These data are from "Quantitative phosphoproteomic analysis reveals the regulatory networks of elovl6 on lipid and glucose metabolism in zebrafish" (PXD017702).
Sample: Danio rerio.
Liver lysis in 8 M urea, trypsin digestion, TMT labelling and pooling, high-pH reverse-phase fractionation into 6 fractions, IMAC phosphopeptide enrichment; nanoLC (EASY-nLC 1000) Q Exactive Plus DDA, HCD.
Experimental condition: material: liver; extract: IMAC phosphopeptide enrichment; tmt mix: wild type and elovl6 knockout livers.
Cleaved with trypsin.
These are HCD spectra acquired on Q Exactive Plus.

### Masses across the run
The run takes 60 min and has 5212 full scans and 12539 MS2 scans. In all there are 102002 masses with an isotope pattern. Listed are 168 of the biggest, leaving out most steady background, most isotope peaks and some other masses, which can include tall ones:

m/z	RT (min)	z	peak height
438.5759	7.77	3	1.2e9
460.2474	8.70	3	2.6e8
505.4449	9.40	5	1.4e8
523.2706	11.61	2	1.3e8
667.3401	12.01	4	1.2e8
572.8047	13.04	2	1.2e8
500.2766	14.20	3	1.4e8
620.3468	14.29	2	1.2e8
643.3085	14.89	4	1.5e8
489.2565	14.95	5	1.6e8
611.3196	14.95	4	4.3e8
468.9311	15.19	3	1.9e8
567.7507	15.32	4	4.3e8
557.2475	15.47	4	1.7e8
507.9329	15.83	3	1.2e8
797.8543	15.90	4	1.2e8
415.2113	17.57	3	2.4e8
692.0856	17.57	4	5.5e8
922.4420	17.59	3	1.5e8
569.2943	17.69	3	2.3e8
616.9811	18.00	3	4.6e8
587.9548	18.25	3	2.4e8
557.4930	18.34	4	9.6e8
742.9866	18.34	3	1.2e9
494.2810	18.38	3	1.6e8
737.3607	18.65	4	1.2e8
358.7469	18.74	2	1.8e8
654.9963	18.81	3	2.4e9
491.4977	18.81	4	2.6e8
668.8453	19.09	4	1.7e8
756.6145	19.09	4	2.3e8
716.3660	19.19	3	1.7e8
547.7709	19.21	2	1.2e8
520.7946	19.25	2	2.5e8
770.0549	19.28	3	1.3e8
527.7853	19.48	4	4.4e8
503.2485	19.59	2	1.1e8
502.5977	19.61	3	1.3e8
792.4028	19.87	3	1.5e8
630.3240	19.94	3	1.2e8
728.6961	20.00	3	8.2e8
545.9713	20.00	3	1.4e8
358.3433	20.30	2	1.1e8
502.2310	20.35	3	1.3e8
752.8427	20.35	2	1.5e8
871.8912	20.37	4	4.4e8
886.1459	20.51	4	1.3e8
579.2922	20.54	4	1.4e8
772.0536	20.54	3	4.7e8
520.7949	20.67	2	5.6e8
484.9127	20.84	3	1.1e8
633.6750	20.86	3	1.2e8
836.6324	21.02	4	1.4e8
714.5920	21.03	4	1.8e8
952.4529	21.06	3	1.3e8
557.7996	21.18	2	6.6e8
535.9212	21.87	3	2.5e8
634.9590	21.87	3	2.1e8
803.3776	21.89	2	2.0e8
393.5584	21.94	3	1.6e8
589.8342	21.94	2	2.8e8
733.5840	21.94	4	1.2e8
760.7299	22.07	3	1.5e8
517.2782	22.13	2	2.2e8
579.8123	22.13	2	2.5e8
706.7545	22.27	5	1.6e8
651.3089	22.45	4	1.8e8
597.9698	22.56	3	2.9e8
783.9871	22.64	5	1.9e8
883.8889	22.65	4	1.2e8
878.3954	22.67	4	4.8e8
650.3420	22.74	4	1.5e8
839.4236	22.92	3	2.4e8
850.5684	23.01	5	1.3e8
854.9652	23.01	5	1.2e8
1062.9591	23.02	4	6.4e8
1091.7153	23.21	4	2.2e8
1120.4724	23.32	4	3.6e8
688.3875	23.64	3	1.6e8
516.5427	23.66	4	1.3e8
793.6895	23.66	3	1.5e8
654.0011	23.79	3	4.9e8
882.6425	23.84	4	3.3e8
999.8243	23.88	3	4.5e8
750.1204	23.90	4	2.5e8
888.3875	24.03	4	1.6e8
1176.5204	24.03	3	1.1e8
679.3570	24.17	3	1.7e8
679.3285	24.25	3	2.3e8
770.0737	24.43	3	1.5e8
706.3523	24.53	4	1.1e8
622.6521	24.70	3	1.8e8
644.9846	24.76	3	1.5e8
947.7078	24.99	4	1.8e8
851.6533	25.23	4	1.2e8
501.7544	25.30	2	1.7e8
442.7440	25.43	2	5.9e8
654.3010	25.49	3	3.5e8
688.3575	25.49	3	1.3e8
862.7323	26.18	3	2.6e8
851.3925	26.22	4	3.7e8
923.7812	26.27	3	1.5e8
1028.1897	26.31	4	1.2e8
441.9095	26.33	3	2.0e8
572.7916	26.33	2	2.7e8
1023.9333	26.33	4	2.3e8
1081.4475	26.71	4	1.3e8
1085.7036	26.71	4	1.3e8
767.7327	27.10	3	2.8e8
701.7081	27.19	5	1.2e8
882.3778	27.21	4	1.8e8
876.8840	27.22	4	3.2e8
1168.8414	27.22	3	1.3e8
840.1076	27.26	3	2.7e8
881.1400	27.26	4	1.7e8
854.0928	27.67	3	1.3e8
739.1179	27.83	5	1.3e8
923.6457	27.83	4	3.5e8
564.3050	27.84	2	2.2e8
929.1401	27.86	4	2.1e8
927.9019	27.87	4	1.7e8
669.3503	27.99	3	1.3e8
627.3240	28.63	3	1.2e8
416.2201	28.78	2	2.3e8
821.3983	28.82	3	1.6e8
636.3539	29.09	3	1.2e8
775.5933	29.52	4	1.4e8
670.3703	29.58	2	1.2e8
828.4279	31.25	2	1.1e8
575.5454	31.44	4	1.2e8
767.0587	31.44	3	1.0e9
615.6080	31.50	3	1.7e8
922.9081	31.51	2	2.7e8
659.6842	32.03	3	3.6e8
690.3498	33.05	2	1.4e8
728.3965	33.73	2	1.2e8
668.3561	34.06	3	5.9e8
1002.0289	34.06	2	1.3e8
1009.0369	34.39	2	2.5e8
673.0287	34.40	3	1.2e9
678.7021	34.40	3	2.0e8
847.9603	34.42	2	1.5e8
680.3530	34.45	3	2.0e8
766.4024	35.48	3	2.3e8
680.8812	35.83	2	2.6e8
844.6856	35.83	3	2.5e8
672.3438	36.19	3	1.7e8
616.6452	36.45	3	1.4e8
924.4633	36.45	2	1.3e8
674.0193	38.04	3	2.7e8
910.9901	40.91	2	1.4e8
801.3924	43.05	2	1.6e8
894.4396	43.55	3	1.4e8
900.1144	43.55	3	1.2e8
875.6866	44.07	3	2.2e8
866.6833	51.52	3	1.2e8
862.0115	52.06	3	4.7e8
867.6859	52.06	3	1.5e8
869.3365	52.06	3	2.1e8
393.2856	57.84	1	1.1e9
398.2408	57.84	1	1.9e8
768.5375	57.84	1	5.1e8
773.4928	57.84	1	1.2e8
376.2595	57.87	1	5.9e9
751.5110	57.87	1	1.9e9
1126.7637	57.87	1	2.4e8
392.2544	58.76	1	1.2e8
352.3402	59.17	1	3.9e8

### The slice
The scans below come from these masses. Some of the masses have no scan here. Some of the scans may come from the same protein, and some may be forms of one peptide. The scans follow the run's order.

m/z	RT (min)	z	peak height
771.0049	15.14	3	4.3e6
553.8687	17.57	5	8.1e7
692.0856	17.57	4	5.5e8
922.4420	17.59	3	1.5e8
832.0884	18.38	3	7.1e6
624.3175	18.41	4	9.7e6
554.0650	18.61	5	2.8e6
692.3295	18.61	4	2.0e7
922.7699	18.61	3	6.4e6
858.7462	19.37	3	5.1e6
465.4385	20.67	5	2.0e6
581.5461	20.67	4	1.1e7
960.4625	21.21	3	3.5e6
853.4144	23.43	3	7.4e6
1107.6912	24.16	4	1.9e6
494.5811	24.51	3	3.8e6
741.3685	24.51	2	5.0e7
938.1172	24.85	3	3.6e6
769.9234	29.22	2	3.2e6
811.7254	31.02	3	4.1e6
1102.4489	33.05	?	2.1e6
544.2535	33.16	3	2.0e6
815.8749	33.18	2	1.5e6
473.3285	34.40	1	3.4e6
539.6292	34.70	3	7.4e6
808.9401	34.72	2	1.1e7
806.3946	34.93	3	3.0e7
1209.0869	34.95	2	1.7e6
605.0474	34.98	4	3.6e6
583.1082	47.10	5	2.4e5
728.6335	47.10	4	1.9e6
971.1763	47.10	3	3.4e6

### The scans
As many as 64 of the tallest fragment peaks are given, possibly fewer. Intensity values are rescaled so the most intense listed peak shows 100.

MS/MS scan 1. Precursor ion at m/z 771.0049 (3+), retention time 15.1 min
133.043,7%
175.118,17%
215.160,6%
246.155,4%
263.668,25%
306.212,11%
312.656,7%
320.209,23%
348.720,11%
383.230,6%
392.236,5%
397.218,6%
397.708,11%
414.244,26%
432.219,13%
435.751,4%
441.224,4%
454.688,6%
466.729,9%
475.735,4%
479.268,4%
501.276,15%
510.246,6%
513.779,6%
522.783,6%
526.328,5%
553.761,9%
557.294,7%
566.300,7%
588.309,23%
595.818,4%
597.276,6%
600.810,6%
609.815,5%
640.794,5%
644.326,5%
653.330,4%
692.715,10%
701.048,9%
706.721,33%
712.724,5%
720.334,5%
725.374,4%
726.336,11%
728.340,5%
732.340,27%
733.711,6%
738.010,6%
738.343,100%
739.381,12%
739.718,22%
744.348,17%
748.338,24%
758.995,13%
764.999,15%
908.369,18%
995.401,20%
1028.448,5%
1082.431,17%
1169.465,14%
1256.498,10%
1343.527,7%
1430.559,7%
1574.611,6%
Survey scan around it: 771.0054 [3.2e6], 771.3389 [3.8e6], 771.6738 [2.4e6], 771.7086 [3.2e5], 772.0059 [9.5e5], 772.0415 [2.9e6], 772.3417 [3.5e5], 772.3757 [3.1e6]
Leading candidate: (+229.16)-RAS(+79.97)IGSSSSSSSC(+57.02)C(+57.02)SSPAAR
How sure: 0.99
Source protein: Cordon-bleu protein-like 1b (cobll1b, A0A8M6Z2T6)
Fragment assignments:
immonium C(cam) 133.043
y1 175.118
y2 246.155
b3-H3PO4 2+ 263.668
b3 2+ 312.656
b4-H3PO4 2+ 320.209
b5-H3PO4 2+ 348.720
b6-H3PO4 2+ 392.236
y4-NH3 397.218
b5 2+ 397.708
y4 414.244
b6-H2O 2+ 432.219
b7-H3PO4 2+ 435.751
b6 2+ 441.224
y8 2+ 454.688
b7-H2O 2+ 475.735
b8-H3PO4 2+ 479.268
y5 501.276
b9-H3PO4 2+ 522.783
b3-H3PO4 526.328
b10-H3PO4 2+ 566.300
y6 588.309
b11-H3PO4 2+ 609.815
b12-H3PO4 2+ 653.330
precursor-H3PO4 3+ 738.343
y7 748.338
precursor-H2O 3+ 764.999
y8 908.369
y9 995.401
y10 1082.431
y11 1169.465
y12 1256.498
y13 1343.527
y14 1430.559
y16 1574.611

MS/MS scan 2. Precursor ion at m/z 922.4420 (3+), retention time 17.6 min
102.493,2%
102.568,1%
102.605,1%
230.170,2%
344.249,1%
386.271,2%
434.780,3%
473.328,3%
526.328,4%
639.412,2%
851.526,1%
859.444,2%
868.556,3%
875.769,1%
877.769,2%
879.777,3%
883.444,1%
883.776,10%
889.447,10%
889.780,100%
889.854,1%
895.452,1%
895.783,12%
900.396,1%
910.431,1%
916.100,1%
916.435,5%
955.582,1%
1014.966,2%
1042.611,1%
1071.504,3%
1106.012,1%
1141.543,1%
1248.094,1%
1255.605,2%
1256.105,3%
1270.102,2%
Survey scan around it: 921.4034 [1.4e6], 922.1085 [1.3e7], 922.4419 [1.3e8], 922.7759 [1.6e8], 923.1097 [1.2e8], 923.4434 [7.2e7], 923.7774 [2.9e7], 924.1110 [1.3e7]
Compared with scan 1, this peptide measures about 454.31 Da heavier. Moved by the same mass: that scan's y4 to 868.556 (y6 here), y5 to 955.582 (y7 here), y6 to 1042.611 (y8 here).
Leading candidate: (+229.16)-RAS(+79.97)IGSSSSSSSC(+57.02)C(+57.02)SSPAARPK(+229.16)
How sure: 0.75
Source protein: Cordon-bleu protein-like 1b (cobll1b, A0A8M6Z2T6), if the peptide is right
Fragment assignments:
tag ion 230.170
b1 386.271
y6 2+ 434.780
y2 473.328
b3-H3PO4 526.328
b4-H3PO4 639.412
y6-NH3 851.526
y6 868.556
precursor-H3PO4 3+ 889.780
b16-H3PO4 2+ 900.396
precursor-H2O 3+ 916.435
y7 955.582
y18 2+ 1014.966
y8 1042.611
y19 2+ 1071.504
y20-H3PO4 2+ 1106.012
y21-H3PO4 2+ 1141.543

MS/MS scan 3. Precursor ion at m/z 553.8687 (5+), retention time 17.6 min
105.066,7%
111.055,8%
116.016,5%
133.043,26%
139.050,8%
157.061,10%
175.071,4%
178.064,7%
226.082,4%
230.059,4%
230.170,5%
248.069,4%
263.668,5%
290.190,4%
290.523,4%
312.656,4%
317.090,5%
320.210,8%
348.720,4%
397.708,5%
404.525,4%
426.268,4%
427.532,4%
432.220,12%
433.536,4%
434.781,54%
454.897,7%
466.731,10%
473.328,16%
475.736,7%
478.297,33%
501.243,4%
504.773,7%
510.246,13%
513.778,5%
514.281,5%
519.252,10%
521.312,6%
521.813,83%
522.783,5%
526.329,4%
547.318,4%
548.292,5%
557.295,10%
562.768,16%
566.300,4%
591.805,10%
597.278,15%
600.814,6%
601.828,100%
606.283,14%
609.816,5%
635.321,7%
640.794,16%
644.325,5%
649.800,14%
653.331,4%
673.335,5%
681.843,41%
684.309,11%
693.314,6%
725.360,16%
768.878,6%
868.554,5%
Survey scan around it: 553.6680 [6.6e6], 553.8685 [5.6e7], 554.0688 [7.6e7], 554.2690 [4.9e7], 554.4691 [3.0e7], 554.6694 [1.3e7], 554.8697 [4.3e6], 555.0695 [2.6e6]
Against scan 1, this peptide measures about 454.31 Da heavier. Shared peaks include that scan's b3 2+ and b5 2+. Moved by the same mass, divided by the ion's charge: that scan's y4 to 868.554 (y6 here), y8 2+ to 681.843 (y10 2+ here).
Leading candidate: (+229.16)-RAS(+79.97)IGSSSSSSSC(+57.02)C(+57.02)SSPAARPK(+229.16)
How sure: 0.99
Source protein: Cordon-bleu protein-like 1b (cobll1b, A0A8M6Z2T6)
Fragment assignments:
immonium C(cam) 133.043
internal SS-H2O 157.061
internal SS 175.071
internal SC(+57.02)-H2O 230.059
tag ion 230.170
internal SC(+57.02) 248.069
b3-H3PO4 2+ 263.668
y6 3+ 290.190
y6 3+ isotope 290.523
b3 2+ 312.656
b4-H3PO4 2+ 320.210
b5-H3PO4 2+ 348.720
b5 2+ 397.708
y6-NH3 2+ 426.268
b6-H2O 2+ 432.220
y6 2+ 434.781
y10 3+ 454.897
y2 473.328
b7-H2O 2+ 475.736
y7 2+ 478.297
b8-H2O 2+ 519.252
y8 2+ 521.813
b9-H3PO4 2+ 522.783
b3-H3PO4 526.329
b9-H2O 2+ 562.768
b10-H3PO4 2+ 566.300
y9 2+ 601.828
b10-H2O 2+ 606.283
b11-H3PO4 2+ 609.816
b11-H2O 2+ 649.800
b12-H3PO4 2+ 653.331
y10-NH3 2+ 673.335
y10 2+ 681.843
b12-H2O 2+ 693.314
y11 2+ 725.360
y12 2+ 768.878
y6 868.554

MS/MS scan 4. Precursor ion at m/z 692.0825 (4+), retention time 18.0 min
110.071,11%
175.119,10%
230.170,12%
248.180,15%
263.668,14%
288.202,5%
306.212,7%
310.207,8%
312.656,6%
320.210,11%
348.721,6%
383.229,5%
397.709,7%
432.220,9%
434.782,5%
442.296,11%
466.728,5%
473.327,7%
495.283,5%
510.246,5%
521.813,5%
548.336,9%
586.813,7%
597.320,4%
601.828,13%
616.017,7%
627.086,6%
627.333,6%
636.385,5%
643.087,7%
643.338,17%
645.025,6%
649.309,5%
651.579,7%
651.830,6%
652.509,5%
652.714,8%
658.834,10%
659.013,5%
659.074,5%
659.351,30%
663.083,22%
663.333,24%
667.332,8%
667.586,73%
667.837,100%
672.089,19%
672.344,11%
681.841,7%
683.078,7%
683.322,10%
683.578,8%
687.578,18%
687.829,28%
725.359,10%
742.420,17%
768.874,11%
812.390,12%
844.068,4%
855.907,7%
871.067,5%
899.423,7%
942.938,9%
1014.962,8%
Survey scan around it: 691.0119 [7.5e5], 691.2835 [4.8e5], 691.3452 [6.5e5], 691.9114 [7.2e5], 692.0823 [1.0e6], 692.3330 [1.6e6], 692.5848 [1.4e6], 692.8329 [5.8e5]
Same neutral mass as scan 3, at another charge and at about the same time. Recurring here: scan 3's b5 2+, y2, y6 2+, y8 2+, y9 2+, y10 2+, y11 2+ and y12 2+.
Leading candidate: (+229.16)-RAS(+79.97)IGSSSSSSSC(+57.02)C(+57.02)SSPAARPK(+229.16)
How sure: 0.99
Source protein: Cordon-bleu protein-like 1b (cobll1b, A0A8M6Z2T6)
Fragment assignments:
tag ion 230.170
b3-H3PO4 2+ 263.668
b3 2+ 312.656
b4-H3PO4 2+ 320.210
b5-H3PO4 2+ 348.721
b5 2+ 397.709
b6-H2O 2+ 432.220
y6 2+ 434.782
y2 473.327
y8 2+ 521.813
y9 2+ 601.828
precursor-H3PO4 4+ 667.586
precursor-H3PO4 4+ isotope 667.837
y10 2+ 681.841
precursor-H2O 4+ 687.578
precursor-NH3 4+ 687.829
y11 2+ 725.359
y12 2+ 768.874
y13 2+ 812.390
y14 2+ 855.907
y15 2+ 899.423
y16 2+ 942.938
y18 2+ 1014.962

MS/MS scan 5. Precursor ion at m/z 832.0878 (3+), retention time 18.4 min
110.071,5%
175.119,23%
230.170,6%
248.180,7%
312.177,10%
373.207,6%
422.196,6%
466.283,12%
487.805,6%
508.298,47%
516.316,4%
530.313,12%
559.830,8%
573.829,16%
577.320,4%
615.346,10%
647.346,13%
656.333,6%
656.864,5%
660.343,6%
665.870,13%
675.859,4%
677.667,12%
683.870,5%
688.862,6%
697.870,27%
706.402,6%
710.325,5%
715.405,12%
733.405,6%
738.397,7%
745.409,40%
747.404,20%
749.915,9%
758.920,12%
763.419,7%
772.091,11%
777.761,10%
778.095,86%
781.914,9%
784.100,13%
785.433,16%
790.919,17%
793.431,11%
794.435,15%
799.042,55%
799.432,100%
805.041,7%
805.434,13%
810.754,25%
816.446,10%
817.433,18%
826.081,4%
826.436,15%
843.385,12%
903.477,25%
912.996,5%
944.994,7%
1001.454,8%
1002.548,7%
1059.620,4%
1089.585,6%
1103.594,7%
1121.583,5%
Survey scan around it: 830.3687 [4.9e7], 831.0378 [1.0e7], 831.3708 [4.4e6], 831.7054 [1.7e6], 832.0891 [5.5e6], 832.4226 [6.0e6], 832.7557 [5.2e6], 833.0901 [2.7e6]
Leading candidate: (+229.16)-K(+229.16)QSEQSM(+15.99)TVSAPAS(+79.97)PVHR
How sure: 0.99
Source protein: Cordon-bleu protein-like 1b (cobll1b, A0A8M6Z2T6)
Fragment assignments:
immonium H 110.071
y1 175.119
tag ion 230.170
y2 312.177
y7-H3PO4 2+ 373.207
y7 2+ 422.196
b4 2+ 466.283
y4 508.298
b5 2+ 530.313
b6 2+ 573.829
y5-H3PO4 577.320
b7 2+ 647.346
b8-H2O 2+ 688.862
b8 2+ 697.870
b9-H2O 2+ 738.397
y7-H3PO4 745.409
b9 2+ 747.404
b10-H2O 2+ 781.914
b10 2+ 790.919
precursor-H3PO4 3+ 799.432
precursor-CH4SO 3+ 810.754
y8-H3PO4 816.446
b11-H2O 2+ 817.433
precursor-H2O 3+ 826.081
b11 2+ 826.436
y7 843.385
y9-H3PO4 903.477
b14-H3PO4 2+ 944.994
y9 1001.454
y10-H3PO4 1002.548
b5 1059.620
y11-H3PO4 1103.594

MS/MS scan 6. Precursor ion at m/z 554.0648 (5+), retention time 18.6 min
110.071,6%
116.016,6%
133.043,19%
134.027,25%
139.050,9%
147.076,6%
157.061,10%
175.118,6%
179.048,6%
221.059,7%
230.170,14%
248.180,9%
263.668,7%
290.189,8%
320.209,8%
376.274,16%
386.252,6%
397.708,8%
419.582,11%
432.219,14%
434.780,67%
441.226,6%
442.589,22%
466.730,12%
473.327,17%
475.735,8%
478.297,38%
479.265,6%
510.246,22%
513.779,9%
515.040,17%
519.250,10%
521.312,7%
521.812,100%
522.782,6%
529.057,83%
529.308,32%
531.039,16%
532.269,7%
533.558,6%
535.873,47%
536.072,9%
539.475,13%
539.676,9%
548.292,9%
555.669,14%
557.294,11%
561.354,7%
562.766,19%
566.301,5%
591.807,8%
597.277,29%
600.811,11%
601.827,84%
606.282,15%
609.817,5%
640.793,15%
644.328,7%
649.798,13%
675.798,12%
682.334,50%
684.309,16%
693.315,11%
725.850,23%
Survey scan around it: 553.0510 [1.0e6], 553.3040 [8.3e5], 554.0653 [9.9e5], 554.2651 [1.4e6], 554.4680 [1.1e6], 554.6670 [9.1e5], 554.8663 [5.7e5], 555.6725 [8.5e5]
Leading candidate: (+229.16)-RAS(+79.97)IGSSSSSSSC(+57.02)C(+57.02)SSPAARPK(+229.16) isolated at M+1
How sure: 0.98
Source protein: Cordon-bleu protein-like 1b (cobll1b, A0A8M6Z2T6)
Fragment assignments:
immonium C(cam) 133.043
tag ion 230.170
b3-H3PO4 2+ 263.668
y6 3+ 290.189
b4-H3PO4 2+ 320.209
y1 376.274
y5 2+ 386.252
b5 2+ 397.708
b6-H2O 2+ 432.219
y6 2+ 434.780
b6 2+ 441.226
y2 473.327
b7-H2O 2+ 475.735
y7 2+ 478.297
b8-H3PO4 2+ 479.265
b8-H2O 2+ 519.250
y8 2+ 521.812
b9-H3PO4 2+ 522.782
b9-H2O 2+ 562.766
b10-H3PO4 2+ 566.301
y9 2+ 601.827
b10-H2O 2+ 606.282
b11-H3PO4 2+ 609.817
b11-H2O 2+ 649.798
b12-H2O 2+ 693.315

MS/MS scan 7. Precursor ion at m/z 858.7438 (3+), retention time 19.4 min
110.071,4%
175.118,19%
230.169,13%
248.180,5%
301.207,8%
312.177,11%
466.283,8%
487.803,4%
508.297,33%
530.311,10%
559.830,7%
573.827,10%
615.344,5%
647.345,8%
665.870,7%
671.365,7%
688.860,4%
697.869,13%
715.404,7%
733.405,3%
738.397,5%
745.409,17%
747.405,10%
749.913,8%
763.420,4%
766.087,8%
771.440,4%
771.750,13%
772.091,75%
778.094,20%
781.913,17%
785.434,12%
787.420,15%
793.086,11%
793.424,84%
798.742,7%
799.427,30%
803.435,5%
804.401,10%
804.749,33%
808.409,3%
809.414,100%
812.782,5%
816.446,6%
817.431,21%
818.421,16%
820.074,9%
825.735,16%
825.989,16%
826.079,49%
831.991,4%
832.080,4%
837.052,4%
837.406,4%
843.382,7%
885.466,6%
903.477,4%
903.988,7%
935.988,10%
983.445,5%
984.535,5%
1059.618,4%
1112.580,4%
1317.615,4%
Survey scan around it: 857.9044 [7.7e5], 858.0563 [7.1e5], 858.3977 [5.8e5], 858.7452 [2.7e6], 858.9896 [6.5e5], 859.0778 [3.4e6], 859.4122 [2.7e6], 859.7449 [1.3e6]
Against scan 5, the neutral mass is about 79.97 Da heavier. Shared peaks include scan 5's b6 2+, b7 2+, b8 2+, b9 2+, y1, y2, y4 and y7.
Leading candidate: (+229.16)-K(+229.16)QSEQSM(+15.99)TVS(+79.97)APAS(+79.97)PVHR
How sure: 0.80
Other possibilities: (+229.16)-K(+229.16)QSEQSM(+15.99)T(+79.97)VSAPAS(+79.97)PVHR, 0.15
Source protein: Cordon-bleu protein-like 1b (cobll1b, A0A8M6Z2T6)
Fragment assignments for the leading candidate:
immonium H 110.071
y1 175.118
tag ion 230.169
y2 312.177
b4 2+ 466.283
y4 508.297
b5 2+ 530.311
b6 2+ 573.827
b7 2+ 647.345
b8-H2O 2+ 688.860
b8 2+ 697.869
b9-H2O 2+ 738.397
y7-H3PO4 745.409
b9 2+ 747.405
b10-H3PO4 2+ 781.913
y8-H3PO4 816.446
b11-H3PO4 2+ 817.431
precursor-H3PO4 3+ 826.079
precursor-CH4SO 3+ 837.406
y7 843.382
y9-H3PO4 983.445
b5 1059.618

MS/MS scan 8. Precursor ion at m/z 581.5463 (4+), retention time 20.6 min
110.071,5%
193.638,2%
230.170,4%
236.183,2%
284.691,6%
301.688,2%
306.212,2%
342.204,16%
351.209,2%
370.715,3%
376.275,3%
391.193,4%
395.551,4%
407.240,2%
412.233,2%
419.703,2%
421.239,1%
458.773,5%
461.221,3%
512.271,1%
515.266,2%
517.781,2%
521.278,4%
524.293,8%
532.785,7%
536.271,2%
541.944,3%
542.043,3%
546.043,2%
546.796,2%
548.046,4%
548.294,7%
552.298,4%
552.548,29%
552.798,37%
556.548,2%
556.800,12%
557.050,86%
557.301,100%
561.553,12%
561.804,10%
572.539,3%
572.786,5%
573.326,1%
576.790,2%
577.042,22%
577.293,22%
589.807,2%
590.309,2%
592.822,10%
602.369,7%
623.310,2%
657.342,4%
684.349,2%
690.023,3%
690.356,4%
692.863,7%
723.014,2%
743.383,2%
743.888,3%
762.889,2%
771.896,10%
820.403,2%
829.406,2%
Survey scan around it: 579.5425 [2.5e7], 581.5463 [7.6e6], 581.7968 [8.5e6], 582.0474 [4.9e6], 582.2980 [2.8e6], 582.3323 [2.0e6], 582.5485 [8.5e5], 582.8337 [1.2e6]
Leading candidate: (+229.16)-RLS(+79.97)DGTAEHMSARPEK(+229.16)
How sure: 0.99
Source protein: Uncharacterized protein gpsm3 (gpsm3, A0AC58HLJ7)
Fragment assignments:
immonium H 110.071
b1 2+ 193.638
tag ion 230.170
b3-H3PO4 2+ 284.691
y3 2+ 301.688
b4-H3PO4 2+ 342.204
b5-H3PO4 2+ 370.715
y1 376.275
b4 2+ 391.193
y8 3+ 395.551
b5 2+ 419.703
b6-H3PO4 2+ 421.239
y6 2+ 458.773
b6-H2O 2+ 461.221
b8-H3PO4 2+ 521.278
y7 2+ 524.293
precursor-H3PO4 4+ 557.050
precursor-H3PO4 4+ isotope 557.301
precursor-H2O 4+ 577.042
precursor-NH3 4+ 577.293
b9-H3PO4 2+ 589.807
b9-H3PO4 2+ isotope 590.309
y8 2+ 592.822
y3 602.369
y9 2+ 657.342
y10-NH3 2+ 684.349
y10 2+ 692.863
y11 2+ 743.383
y11 2+ isotope 743.888
y12-H2O 2+ 762.889
y12 2+ 771.896
y13 2+ 829.406

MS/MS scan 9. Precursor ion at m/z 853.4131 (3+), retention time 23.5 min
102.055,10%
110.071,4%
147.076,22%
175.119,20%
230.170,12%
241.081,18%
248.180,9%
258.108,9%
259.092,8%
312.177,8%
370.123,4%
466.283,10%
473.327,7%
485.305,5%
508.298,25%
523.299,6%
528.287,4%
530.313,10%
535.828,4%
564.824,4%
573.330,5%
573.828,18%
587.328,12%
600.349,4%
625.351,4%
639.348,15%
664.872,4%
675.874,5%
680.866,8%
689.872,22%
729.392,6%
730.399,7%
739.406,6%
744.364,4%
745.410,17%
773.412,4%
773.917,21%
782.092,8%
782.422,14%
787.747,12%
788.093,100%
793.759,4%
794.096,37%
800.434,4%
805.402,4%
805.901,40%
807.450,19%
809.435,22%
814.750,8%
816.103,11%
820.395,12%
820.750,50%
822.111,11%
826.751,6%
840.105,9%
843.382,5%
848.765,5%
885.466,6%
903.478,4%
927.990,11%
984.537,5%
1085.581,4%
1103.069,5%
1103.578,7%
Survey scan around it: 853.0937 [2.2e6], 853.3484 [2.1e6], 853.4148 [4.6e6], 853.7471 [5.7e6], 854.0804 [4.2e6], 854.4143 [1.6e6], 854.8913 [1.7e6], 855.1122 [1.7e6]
Compared with scan 5, the neutral mass is about 63.98 Da heavier. The peaks in common include scan 5's b4 2+, b5 2+, b6 2+, y1, y2, y4 and y7.
Leading candidate: (+229.16)-K(+229.16)QSEQSMT(+79.97)VSAPAS(+79.97)PVHR
How sure: 0.60
Other possibilities: (+229.16)-K(+229.16)QSEQSMTVS(+79.97)APAS(+79.97)PVHR, 0.20; (+229.16)-K(+229.16)QSEQS(+79.97)MTVSAPAS(+79.97)PVHR, 0.20
Source protein: Cordon-bleu protein-like 1b (cobll1b, A0A8M6Z2T6)
Fragment assignments for the leading candidate:
immonium E 102.055
immonium H 110.071
y1 175.119
tag ion 230.170
y2 312.177
b4 2+ 466.283
y4 508.298
b5 2+ 530.313
b6-H2O 2+ 564.824
b6 2+ 573.828
b7 2+ 639.348
b8-H3PO4 2+ 680.866
b9-H3PO4 2+ 730.399
y7-H3PO4 745.410
b10-H3PO4 2+ 773.917
b11-H3PO4 2+ 809.435
precursor-H3PO4 3+ 820.750
y7 843.382
y9-H3PO4 903.478

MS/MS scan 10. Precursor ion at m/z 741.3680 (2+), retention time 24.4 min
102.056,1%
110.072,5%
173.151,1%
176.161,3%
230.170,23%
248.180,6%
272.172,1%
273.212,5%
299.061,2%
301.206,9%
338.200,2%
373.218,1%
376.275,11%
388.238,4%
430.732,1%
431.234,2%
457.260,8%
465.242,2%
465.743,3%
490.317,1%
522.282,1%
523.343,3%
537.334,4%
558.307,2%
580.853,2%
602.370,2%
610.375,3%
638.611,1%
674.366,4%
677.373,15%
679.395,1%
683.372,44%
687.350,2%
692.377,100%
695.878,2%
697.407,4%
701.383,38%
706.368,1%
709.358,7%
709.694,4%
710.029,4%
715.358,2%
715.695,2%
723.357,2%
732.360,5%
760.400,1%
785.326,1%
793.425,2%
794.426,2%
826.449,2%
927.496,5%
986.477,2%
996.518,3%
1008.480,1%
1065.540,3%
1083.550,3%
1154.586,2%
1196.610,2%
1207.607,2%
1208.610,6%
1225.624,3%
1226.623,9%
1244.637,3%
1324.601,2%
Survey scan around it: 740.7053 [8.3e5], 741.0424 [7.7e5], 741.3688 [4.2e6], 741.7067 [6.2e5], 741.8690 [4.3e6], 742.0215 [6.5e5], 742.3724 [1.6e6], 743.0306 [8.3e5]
Leading candidate: (+229.16)-ASS(+79.97)TESSFK(+229.16)
How sure: 0.98
Source protein: Cordon-bleu protein-like 1b (cobll1b, A0A8M6Z2T6)
Fragment assignments:
immonium E 102.056
tag ion 230.170
a1 273.212
b1 301.206
y1 376.275
b2 388.238
b3-H3PO4 457.260
y2 523.343
b4-H3PO4 558.307
y3 610.375
y4-H2O 679.395
b5-H3PO4 687.350
precursor-H3PO4 2+ 692.377
y4 697.407
precursor-H2O 2+ 732.360
b5 785.326
y5 826.449
y6 927.496
y7-H3PO4 996.518
b8-H3PO4 1008.480
y8-H3PO4 1083.550

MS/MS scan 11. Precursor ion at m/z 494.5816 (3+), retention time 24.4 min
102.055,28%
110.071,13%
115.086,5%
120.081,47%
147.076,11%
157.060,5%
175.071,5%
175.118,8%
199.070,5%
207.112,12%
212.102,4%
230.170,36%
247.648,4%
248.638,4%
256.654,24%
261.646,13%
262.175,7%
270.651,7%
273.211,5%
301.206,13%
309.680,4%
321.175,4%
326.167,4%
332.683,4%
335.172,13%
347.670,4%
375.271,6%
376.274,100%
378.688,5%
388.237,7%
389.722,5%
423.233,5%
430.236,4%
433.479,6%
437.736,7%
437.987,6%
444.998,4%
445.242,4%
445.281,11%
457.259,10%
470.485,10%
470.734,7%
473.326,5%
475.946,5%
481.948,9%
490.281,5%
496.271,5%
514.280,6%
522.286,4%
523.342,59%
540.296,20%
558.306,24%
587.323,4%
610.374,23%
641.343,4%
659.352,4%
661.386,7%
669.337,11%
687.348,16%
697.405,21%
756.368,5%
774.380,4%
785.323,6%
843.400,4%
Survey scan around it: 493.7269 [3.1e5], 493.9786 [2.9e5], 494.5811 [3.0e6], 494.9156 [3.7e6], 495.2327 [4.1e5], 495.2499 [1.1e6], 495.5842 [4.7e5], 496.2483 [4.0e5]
The same neutral mass as scan 10, at another charge and at about the same time. Recurring here: that scan's b1, b2, b5, y1, y2, y3 and y4.
Leading candidate: (+229.16)-ASS(+79.97)TESSFK(+229.16)
How sure: 0.80
Other possibilities: (+229.16)-ASST(+79.97)ESSFK(+229.16), 0.15
Source protein: Cordon-bleu protein-like 1b (cobll1b, A0A8M6Z2T6)
Fragment assignments for the leading candidate:
immonium E 102.055
immonium F 120.081
internal SS-CO 147.076
internal SS-H2O 157.060
internal SS 175.071
tag ion 230.170
y2 2+ 262.175
a1 273.211
b1 301.206
y1 376.274
b2 388.237
b3-H3PO4 457.259
y2 523.342
b4-H3PO4 558.306
y3 610.374
b5-H3PO4 687.348
y4 697.405
b6-H3PO4 774.380
b5 785.323

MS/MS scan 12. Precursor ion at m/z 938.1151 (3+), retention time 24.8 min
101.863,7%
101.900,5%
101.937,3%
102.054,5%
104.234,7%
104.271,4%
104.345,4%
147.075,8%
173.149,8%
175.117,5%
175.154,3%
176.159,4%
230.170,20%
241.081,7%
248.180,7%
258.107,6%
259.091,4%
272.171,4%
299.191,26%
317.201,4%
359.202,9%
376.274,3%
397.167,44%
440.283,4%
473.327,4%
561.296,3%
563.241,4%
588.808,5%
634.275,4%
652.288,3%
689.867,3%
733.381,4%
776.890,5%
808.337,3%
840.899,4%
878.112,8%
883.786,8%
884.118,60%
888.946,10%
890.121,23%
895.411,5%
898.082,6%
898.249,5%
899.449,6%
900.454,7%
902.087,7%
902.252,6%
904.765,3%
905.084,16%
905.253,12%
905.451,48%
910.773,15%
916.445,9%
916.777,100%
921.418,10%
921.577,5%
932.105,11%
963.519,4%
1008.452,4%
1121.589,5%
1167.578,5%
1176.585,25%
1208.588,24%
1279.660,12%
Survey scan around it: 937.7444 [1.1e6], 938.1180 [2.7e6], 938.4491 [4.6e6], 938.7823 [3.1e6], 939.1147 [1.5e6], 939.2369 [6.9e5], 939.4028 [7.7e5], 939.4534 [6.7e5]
Leading candidate: (+229.16)-S(+79.97)PSASSISSM(+15.99)SSVASSASC(+57.02)K(+229.16)PSR
How sure: 0.90
Source protein: CAP-Gly domain-containing linker protein 1 isoform X1 (clip1a, A0AA54CQ70)
Fragment assignments:
y1 175.117
tag ion 230.170
y3 359.202
b1 397.167
y8 2+ 561.296
b3-H2O 563.241
b4-H2O 634.275
b4 652.288
y11 2+ 689.867
y12 2+ 733.381
y13 2+ 776.890
b6-H2O 808.337
precursor-H3PO4 3+ 905.451
precursor-CH4SO 3+ 916.777
b7-H2O 921.418
precursor-H2O 3+ 932.105
y6 963.519
b8-H2O 1008.452
y8 1121.589
y22-CH4SO 2+ 1176.585
y22 2+ 1208.588
y10 1279.660

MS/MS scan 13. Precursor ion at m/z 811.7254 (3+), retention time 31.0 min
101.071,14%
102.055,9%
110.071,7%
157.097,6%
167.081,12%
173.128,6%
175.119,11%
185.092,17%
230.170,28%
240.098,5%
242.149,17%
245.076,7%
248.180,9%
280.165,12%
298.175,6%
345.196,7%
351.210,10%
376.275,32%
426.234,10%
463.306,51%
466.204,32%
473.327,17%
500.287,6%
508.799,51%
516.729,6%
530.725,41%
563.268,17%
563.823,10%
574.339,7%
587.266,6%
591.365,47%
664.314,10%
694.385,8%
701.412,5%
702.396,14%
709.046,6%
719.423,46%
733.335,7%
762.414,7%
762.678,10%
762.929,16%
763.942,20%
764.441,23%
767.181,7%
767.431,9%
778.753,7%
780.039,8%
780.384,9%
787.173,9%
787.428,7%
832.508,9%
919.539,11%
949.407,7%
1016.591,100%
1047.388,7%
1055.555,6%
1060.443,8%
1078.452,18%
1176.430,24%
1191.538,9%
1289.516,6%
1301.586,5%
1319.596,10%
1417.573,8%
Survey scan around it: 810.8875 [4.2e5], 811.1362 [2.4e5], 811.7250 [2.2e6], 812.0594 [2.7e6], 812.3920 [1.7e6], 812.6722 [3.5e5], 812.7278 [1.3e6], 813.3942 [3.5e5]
Leading candidate: (+229.16)-DM(+15.99)ATS(+79.97)TDELQPSIQQSK(+229.16)
How sure: 0.85
Other possibilities: (+229.16)-DM(+15.99)ATST(+79.97)DELQPSIQQSK(+229.16), 0.10
Source protein: Cordon-bleu protein-like 1b (cobll1b, A0A8M6Z2T6)
Fragment assignments for the leading candidate:
immonium Q 101.071
immonium E 102.055
internal PS-CO 157.097
internal PS-H2O 167.081
internal PS 185.092
tag ion 230.170
internal LQ 242.149
internal DE 245.076
internal PSI-H2O 280.165
internal PSI 298.175
b1 345.196
y4-H2O 2+ 351.210
y1 376.275
internal LQPS 426.234
y2 463.306
y7-NH3 2+ 500.287
y7 2+ 508.799
b3 563.268
y8-H2O 2+ 563.823
y3-NH3 574.339
y3 591.365
b4 664.314
y4-H2O 701.412
y4-NH3 702.396
y4 719.423
b5-H3PO4 733.335
y5 832.508
y6 919.539
b7-H3PO4 949.407
y7 1016.591
b7 1047.388
b8-H3PO4 1078.452
b8 1176.430
b9-H3PO4 1191.538
b9 1289.516
b10-H3PO4 1319.596
b10 1417.573

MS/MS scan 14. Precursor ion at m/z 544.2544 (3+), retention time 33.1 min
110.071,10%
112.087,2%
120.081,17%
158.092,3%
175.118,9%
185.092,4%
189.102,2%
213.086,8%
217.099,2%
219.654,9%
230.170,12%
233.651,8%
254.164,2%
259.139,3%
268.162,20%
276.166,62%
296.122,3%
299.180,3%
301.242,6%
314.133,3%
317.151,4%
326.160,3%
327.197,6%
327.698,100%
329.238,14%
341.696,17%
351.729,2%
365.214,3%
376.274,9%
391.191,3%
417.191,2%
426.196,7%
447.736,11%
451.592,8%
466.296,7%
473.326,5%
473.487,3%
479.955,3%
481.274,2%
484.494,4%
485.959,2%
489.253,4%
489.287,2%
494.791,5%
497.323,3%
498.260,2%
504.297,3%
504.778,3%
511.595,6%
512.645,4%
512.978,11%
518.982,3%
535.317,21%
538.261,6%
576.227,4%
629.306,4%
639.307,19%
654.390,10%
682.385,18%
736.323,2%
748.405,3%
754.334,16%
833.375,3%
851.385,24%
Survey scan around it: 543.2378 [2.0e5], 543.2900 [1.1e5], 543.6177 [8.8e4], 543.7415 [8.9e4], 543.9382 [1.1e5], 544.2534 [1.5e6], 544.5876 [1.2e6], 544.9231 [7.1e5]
Leading candidate: (+229.16)-VHS(+79.97)FPDTFDTR
How sure: 0.99
Source protein: Histone deacetylase 4 isoform X1 (hdac7b, A0AC58JVC4)
Fragment assignments:
immonium H 110.071
immonium R-NH3 112.087
immonium F 120.081
y1-NH3 158.092
y1 175.118
internal PD-CO 185.092
internal PD 213.086
tag ion 230.170
b2 2+ 233.651
y2-NH3 259.139
b3-H3PO4 2+ 268.162
y2 276.166
internal PDT-H2O 296.122
a1 301.242
internal PDT 314.133
b3 2+ 317.151
b1 329.238
b4-H3PO4 2+ 341.696
y3 391.191
y7-H2O 2+ 417.191
y7 2+ 426.196
b6-H3PO4 2+ 447.736
b2 466.296
b7-H3PO4 2+ 498.260
precursor-H3PO4 3+ 511.595
b3-H3PO4 535.317
y4 538.261
internal PDTFD 576.227
b9-H3PO4 2+ 629.306
y5 639.307
b4-H3PO4 682.385
y6-H2O 736.323
y6 754.334
y7-H2O 833.375
y7 851.385

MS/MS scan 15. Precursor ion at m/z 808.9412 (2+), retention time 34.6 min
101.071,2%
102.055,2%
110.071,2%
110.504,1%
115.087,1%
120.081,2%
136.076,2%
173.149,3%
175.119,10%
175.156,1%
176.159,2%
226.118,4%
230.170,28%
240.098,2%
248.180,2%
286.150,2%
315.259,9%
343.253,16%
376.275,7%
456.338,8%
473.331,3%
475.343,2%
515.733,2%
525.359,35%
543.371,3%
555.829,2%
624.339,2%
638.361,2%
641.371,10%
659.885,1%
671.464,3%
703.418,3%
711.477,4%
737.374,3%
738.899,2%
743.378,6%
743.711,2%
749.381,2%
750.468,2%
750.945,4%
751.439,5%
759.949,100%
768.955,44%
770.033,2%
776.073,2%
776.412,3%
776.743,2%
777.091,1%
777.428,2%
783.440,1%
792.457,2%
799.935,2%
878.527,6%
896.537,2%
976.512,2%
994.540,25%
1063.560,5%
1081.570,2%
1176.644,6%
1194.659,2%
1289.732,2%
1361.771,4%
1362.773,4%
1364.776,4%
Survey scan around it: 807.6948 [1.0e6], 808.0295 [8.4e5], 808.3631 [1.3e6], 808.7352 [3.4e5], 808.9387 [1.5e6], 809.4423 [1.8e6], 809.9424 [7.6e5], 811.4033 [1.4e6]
Leading candidate: (+229.16)-LLS(+79.97)PQQPQLQR
How sure: 0.99
Source protein: Myocyte enhancer factor 2D MEF2D (mef2d, Q98870)
Fragment assignments:
immonium Q 101.071
y1 175.119
internal PQ 226.118
tag ion 230.170
y2-NH3 286.150
a1 315.259
b1 343.253
b2 456.338
b3-H3PO4 525.359
y5-NH3 624.339
y5 641.371
b5-H3PO4 750.468
precursor-H3PO4 2+ 759.949
precursor-H2O 2+ 799.935
b6-H3PO4 878.527
b6 976.512
y8 994.540
y9-H3PO4 1063.560
y10-H3PO4 1176.644

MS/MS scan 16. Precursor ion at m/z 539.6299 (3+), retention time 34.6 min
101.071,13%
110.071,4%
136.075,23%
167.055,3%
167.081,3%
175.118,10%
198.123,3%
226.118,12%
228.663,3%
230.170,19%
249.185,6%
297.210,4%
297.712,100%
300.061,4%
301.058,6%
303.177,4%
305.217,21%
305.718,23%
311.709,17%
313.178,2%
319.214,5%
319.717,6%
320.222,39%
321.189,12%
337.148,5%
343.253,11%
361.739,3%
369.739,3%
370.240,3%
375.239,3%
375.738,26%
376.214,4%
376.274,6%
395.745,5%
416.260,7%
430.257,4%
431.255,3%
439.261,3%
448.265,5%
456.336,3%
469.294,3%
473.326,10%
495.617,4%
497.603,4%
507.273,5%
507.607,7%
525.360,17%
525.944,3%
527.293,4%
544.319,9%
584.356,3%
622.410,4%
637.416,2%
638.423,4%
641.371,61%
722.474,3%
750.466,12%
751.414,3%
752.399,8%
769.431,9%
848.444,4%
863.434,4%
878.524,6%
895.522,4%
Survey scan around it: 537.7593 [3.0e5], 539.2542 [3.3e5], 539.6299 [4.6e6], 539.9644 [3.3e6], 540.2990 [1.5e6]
Same neutral mass as scan 15, at another charge and at about the same time. The peaks in common include that scan's b1, b2, y1 and y5.
Leading candidate: (+229.16)-LLS(+79.97)PQQPQLQR
How sure: 0.99
Source protein: Myocyte enhancer factor 2D MEF2D (mef2d, Q98870)
Fragment assignments:
immonium Q 101.071
y1 175.118
tag ion 230.170
y2 303.177
y5 2+ 321.189
b1 343.253
y3 416.260
b2 456.336
b3-H3PO4 525.360
y4-NH3 527.293
y4 544.319
b4-H3PO4 622.410
y5 641.371
b5-H3PO4 750.466
y6-NH3 752.399
y6 769.431
b5 848.444
b6-H3PO4 878.524

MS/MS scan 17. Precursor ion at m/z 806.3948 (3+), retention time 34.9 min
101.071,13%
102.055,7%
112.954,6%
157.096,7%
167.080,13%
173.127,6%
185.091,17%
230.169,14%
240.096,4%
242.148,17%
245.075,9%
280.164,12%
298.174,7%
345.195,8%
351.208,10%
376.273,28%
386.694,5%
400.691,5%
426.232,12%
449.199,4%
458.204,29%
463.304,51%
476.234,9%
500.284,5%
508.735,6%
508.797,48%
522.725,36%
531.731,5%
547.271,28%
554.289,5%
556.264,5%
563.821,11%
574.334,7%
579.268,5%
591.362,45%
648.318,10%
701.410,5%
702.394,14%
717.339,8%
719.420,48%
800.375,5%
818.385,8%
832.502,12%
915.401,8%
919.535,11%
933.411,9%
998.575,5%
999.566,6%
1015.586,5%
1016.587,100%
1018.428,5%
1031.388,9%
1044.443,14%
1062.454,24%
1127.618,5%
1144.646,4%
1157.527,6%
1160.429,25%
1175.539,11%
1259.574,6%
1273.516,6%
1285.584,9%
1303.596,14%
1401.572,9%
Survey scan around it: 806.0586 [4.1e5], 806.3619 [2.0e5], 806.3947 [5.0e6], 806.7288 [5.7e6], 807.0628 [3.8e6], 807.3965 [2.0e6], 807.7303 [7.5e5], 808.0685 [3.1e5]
Compared with scan 13, the neutral mass is about 15.99 Da lighter. Shared peaks include that scan's y1, y2, y3, y4, y5, y6, y7 and y7 2+. Shifted by that mass: scan 13's b3 to 547.271, b4 to 648.318, b7 to 1031.388, b8 to 1160.429, b9 to 1273.516.
Leading candidate: (+229.16)-DMATS(+79.97)TDELQPSIQQSK(+229.16)
How sure: 0.85
Other possibilities: (+229.16)-DMATST(+79.97)DELQPSIQQSK(+229.16), 0.10
Source protein: Cordon-bleu protein-like 1b (cobll1b, A0A8M6Z2T6)
Fragment assignments for the leading candidate:
immonium Q 101.071
immonium E 102.055
internal PS-CO 157.096
internal PS-H2O 167.080
internal PS 185.091
tag ion 230.169
internal LQ 242.148
internal DE 245.075
internal PSI-H2O 280.164
internal PSI 298.174
b1 345.195
y4-H2O 2+ 351.208
y1 376.273
internal LQPS 426.232
y2 463.304
b2 476.234
y7-NH3 2+ 500.284
y7 2+ 508.797
b3 547.271
internal PSIQQ 554.289
y8-H2O 2+ 563.821
y3-NH3 574.334
y3 591.362
b4 648.318
y4-H2O 701.410
y4-NH3 702.394
b5-H3PO4 717.339
y4 719.420
b6-H3PO4 818.385
y5 832.502
y6 919.535
b7-H3PO4 933.411
y7-H2O 998.575
y7-NH3 999.566
y7 1016.587
b7 1031.388
b8-H3PO4 1062.454
y8-NH3 1127.618
y8 1144.646
b8 1160.429
b9-H3PO4 1175.539
b9 1273.516
b10-H3PO4 1303.596
b10 1401.572

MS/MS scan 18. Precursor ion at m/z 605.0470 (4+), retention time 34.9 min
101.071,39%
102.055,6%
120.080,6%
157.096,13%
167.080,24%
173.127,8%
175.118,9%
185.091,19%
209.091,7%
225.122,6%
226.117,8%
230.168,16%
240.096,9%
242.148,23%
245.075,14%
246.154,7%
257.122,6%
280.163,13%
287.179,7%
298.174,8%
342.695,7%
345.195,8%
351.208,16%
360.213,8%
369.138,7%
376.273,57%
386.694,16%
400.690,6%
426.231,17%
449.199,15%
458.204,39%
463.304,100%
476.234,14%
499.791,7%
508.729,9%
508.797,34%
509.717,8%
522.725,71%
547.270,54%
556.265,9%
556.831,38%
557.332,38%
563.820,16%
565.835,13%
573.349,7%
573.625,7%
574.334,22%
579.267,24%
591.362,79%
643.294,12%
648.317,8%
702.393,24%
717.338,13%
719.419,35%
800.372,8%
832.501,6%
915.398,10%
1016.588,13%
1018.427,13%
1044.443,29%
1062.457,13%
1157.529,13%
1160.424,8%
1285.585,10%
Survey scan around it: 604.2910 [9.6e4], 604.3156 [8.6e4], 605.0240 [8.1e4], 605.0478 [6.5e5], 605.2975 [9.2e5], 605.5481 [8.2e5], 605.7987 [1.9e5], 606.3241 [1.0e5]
Same neutral mass as scan 17, at another charge and at about the same time. Recurring here: that scan's b8, y1, y2, y3, y4, y5, y7 and y7 2+.
Leading candidate: (+229.16)-DMATS(+79.97)TDELQPSIQQSK(+229.16)
How sure: 0.80
Other possibilities: (+229.16)-DMATST(+79.97)DELQPSIQQSK(+229.16), 0.15
Source protein: Cordon-bleu protein-like 1b (cobll1b, A0A8M6Z2T6)
Fragment assignments for the leading candidate:
immonium Q 101.071
immonium E 102.055
internal PS-CO 157.096
internal PS-H2O 167.080
internal PS 185.091
internal QP 226.117
tag ion 230.168
internal LQ 242.148
internal DE 245.075
internal QQ 257.122
internal PSI-H2O 280.163
y3-H2O 2+ 287.179
internal PSI 298.174
b1 345.195
y4-H2O 2+ 351.208
y4 2+ 360.213
y1 376.273
internal LQPS 426.231
y2 463.304
b2 476.234
y7-H2O 2+ 499.791
y7 2+ 508.797
b3 547.270
y8-H2O 2+ 563.820
y3-H2O 573.349
y3-NH3 574.334
y3 591.362
b4 648.317
y4-NH3 702.393
b5-H3PO4 717.338
y4 719.419
y5 832.501
y7 1016.588
b8-H3PO4 1062.457
b8 1160.424

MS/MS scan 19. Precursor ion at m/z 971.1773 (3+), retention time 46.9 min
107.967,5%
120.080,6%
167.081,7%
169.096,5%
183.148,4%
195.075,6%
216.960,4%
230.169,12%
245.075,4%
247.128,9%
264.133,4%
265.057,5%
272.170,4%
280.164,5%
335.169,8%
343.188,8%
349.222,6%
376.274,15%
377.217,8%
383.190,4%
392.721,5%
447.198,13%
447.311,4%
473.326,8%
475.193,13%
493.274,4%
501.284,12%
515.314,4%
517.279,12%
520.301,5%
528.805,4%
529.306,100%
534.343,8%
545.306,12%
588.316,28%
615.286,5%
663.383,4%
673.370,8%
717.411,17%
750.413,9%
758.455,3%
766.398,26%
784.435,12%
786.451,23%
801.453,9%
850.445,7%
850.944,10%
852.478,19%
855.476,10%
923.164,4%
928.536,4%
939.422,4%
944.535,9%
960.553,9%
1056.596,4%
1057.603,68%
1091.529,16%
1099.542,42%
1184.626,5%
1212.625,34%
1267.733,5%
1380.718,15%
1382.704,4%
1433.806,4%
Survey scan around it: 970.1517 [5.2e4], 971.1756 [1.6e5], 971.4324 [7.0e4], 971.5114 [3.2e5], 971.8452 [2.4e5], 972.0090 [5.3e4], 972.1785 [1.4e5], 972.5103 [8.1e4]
Leading candidate: (+229.16)-SAEAPVADEIPAPS(+79.97)PLPPLSESAK(+229.16)
How sure: 0.99
Source protein: E3 ubiquitin protein ligase (rnf40, A0AB32U5A5)
Fragment assignments:
internal AP 169.096
tag ion 230.169
internal DE 245.075
internal PS(+79.97) 265.057
y1 376.274
internal PVAD 383.190
y2 447.311
internal PS(+79.97)PL 475.193
b3 517.279
y8-H2O 2+ 520.301
y8 2+ 529.306
y3 534.343
b4 588.316
y4 663.383
y12-H3PO4 2+ 717.411
y5 750.413
y12 2+ 766.398
b6 784.435
y14-H3PO4 2+ 801.453
y14 2+ 850.445
y14 2+ isotope 850.944
b7 855.476
y7 960.553
y8 1057.603
b9 1099.542
a10 1184.626
b10 1212.625
y10 1267.733
b12 1380.718
y12-H3PO4 1433.806

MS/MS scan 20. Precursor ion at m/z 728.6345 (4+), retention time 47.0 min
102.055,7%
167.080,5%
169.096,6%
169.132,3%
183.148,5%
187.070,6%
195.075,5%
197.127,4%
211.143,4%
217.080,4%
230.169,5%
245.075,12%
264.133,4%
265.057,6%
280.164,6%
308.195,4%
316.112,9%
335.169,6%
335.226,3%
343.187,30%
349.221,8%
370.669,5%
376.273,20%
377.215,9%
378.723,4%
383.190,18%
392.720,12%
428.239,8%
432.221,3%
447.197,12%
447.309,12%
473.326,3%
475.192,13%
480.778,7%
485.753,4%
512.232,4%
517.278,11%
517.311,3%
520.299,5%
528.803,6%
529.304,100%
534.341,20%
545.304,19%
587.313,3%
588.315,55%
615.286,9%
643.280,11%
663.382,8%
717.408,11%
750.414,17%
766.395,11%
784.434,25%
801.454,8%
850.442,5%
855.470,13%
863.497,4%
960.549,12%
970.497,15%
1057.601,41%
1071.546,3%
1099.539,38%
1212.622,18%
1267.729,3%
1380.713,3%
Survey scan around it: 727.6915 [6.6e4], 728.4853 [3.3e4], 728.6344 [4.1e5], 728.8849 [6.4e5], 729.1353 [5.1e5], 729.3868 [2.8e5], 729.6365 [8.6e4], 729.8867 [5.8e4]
The same neutral mass as scan 19, in a different charge state and at about the same time. The peaks in common include that scan's y4, y5, y7, y8, y8 2+, y10, y12 2+ and y14 2+.
Leading candidate: (+229.16)-SAEAPVADEIPAPS(+79.97)PLPPLSESAK(+229.16)
How sure: 0.99
Source protein: E3 ubiquitin protein ligase (rnf40, A0AB32U5A5)
Fragment assignments:
immonium E 102.055
internal AP 169.096
internal PV-CO 169.132
internal IP-CO 183.148
internal AD 187.070
internal PV 197.127
internal IP 211.143
internal SE 217.080
tag ion 230.169
internal DE 245.075
internal PS(+79.97) 265.057
internal PLP 308.195
internal ADE 316.112
y1 376.273
internal PVAD 383.190
y2 447.309
internal PS(+79.97)PL 475.192
y7 2+ 480.778
internal PVADE 512.232
b3 517.278
y3-NH3 517.311
y8-H2O 2+ 520.299
y8 2+ 529.304
y3 534.341
b4 588.315
internal PAPS(+79.97)PL 643.280
y4 663.382
y12-H3PO4 2+ 717.408
y5 750.414
y12 2+ 766.395
b6 784.434
y14-H3PO4 2+ 801.454
y14 2+ 850.442
b7 855.470
y6 863.497
y7 960.549
b8 970.497
y8 1057.601
a9 1071.546
b9 1099.539
b10 1212.622
y10 1267.729
b12 1380.713

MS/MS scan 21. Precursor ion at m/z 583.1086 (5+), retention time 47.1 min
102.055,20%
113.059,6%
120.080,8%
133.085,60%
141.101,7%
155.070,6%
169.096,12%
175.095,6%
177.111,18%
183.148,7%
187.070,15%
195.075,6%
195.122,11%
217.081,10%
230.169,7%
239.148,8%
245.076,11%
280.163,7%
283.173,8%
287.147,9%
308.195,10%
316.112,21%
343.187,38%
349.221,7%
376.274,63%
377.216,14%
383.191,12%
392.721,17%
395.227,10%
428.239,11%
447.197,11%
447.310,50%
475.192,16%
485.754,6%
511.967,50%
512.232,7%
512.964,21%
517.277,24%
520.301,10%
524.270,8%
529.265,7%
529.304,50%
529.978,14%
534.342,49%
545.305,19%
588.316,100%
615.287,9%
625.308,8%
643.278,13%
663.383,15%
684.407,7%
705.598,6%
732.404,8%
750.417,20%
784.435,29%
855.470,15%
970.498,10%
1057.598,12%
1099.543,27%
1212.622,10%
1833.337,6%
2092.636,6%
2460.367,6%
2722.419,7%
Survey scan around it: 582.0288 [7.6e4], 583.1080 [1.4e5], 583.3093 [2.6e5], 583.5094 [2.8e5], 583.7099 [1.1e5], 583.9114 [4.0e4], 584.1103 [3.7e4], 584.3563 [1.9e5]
The same neutral mass as scan 20, in a different charge state and at about the same time. Shared peaks include that scan's b10, y1, y2, y3, y4, y5, y8 and y8 2+.
Leading candidate: (+229.16)-SAEAPVADEIPAPS(+79.97)PLPPLSESAK(+229.16)
How sure: 0.99
Source protein: E3 ubiquitin protein ligase (rnf40, A0AB32U5A5)
Fragment assignments:
immonium E 102.055
internal AP-CO 141.101
internal AP 169.096
internal AD 187.070
internal SE 217.081
tag ion 230.169
internal DE 245.076
internal PLP 308.195
internal ADE 316.112
y1 376.274
internal PVAD 383.191
internal PPLS 395.227
y2 447.310
internal PS(+79.97)PL 475.192
internal PVADE 512.232
b3 517.277
y8-H2O 2+ 520.301
internal PPLSE 524.270
y8 2+ 529.304
y3 534.342
b4 588.316
internal PAPS(+79.97)PL 643.278
y4 663.383
y5-H2O 732.404
y5 750.417
b6 784.435
b7 855.470
b8 970.498
y8 1057.598
b9 1099.543
b10 1212.622

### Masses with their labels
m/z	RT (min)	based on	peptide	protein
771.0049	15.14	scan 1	(+229.16)-RAS(+79.97)IGSSSSSSSC(+57.02)C(+57.02)SSPAAR	cobll1b
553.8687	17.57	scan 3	(+229.16)-RAS(+79.97)IGSSSSSSSC(+57.02)C(+57.02)SSPAARPK(+229.16)	cobll1b
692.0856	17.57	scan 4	(+229.16)-RAS(+79.97)IGSSSSSSSC(+57.02)C(+57.02)SSPAARPK(+229.16)	cobll1b
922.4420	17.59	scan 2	(+229.16)-RAS(+79.97)IGSSSSSSSC(+57.02)C(+57.02)SSPAARPK(+229.16) (uncertain)	cobll1b, if the peptide is right
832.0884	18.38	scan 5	(+229.16)-K(+229.16)QSEQSM(+15.99)TVSAPAS(+79.97)PVHR	cobll1b
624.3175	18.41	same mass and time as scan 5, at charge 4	(+229.16)-K(+229.16)QSEQSM(+15.99)TVSAPAS(+79.97)PVHR	cobll1b
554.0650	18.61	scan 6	(+229.16)-RAS(+79.97)IGSSSSSSSC(+57.02)C(+57.02)SSPAARPK(+229.16) isolated at M+1	cobll1b
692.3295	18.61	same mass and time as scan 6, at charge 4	(+229.16)-RAS(+79.97)IGSSSSSSSC(+57.02)C(+57.02)SSPAARPK(+229.16) isolated at M+1	cobll1b
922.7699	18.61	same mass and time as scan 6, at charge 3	(+229.16)-RAS(+79.97)IGSSSSSSSC(+57.02)C(+57.02)SSPAARPK(+229.16) isolated at M+1	cobll1b
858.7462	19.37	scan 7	(+229.16)-K(+229.16)QSEQSM(+15.99)TVS(+79.97)APAS(+79.97)PVHR (site uncertain)	cobll1b
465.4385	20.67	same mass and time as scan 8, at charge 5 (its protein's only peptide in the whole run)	(+229.16)-RLS(+79.97)DGTAEHMSARPEK(+229.16)	gpsm3 (rests on one peptide)
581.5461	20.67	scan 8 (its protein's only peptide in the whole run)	(+229.16)-RLS(+79.97)DGTAEHMSARPEK(+229.16)	gpsm3 (rests on one peptide)
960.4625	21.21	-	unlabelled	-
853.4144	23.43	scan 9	(+229.16)-K(+229.16)QSEQSMT(+79.97)VSAPAS(+79.97)PVHR (site uncertain)	cobll1b
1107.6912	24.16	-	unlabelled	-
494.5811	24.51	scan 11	(+229.16)-ASS(+79.97)TESSFK(+229.16) (site uncertain)	cobll1b
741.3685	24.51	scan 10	(+229.16)-ASS(+79.97)TESSFK(+229.16)	cobll1b
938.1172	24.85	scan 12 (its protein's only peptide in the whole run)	(+229.16)-S(+79.97)PSASSISSM(+15.99)SSVASSASC(+57.02)K(+229.16)PSR	clip1a (rests on one peptide)
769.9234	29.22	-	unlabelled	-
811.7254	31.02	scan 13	(+229.16)-DM(+15.99)ATS(+79.97)TDELQPSIQQSK(+229.16) (site uncertain)	cobll1b
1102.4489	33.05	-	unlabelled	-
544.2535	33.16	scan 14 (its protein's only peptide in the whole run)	(+229.16)-VHS(+79.97)FPDTFDTR	hdac7b (rests on one peptide)
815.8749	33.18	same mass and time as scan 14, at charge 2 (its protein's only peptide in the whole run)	(+229.16)-VHS(+79.97)FPDTFDTR	hdac7b (rests on one peptide)
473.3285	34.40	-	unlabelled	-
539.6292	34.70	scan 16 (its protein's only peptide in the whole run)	(+229.16)-LLS(+79.97)PQQPQLQR	mef2d (rests on one peptide)
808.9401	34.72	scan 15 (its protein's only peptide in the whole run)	(+229.16)-LLS(+79.97)PQQPQLQR	mef2d (rests on one peptide)
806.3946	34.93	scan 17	(+229.16)-DMATS(+79.97)TDELQPSIQQSK(+229.16) (site uncertain)	cobll1b
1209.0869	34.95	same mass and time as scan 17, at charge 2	(+229.16)-DMATS(+79.97)TDELQPSIQQSK(+229.16) (site uncertain)	cobll1b
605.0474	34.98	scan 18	(+229.16)-DMATS(+79.97)TDELQPSIQQSK(+229.16) (site uncertain)	cobll1b
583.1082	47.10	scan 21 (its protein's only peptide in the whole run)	(+229.16)-SAEAPVADEIPAPS(+79.97)PLPPLSESAK(+229.16)	rnf40 (rests on one peptide)
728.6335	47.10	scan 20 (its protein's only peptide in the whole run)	(+229.16)-SAEAPVADEIPAPS(+79.97)PLPPLSESAK(+229.16)	rnf40 (rests on one peptide)
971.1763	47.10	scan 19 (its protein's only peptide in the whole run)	(+229.16)-SAEAPVADEIPAPS(+79.97)PLPPLSESAK(+229.16)	rnf40 (rests on one peptide)

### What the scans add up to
- Scans 1, 3, 4, 5, 6, 7, 9, 10, 11, 13, 17 and 18: 5 peptides of Cordon-bleu protein-like 1b (cobll1b, A0A8M6Z2T6). These scans cover residues 292-309, 378-386, 631-647 and 877-898 of its 1089 residues. Scan 2 may belong here too.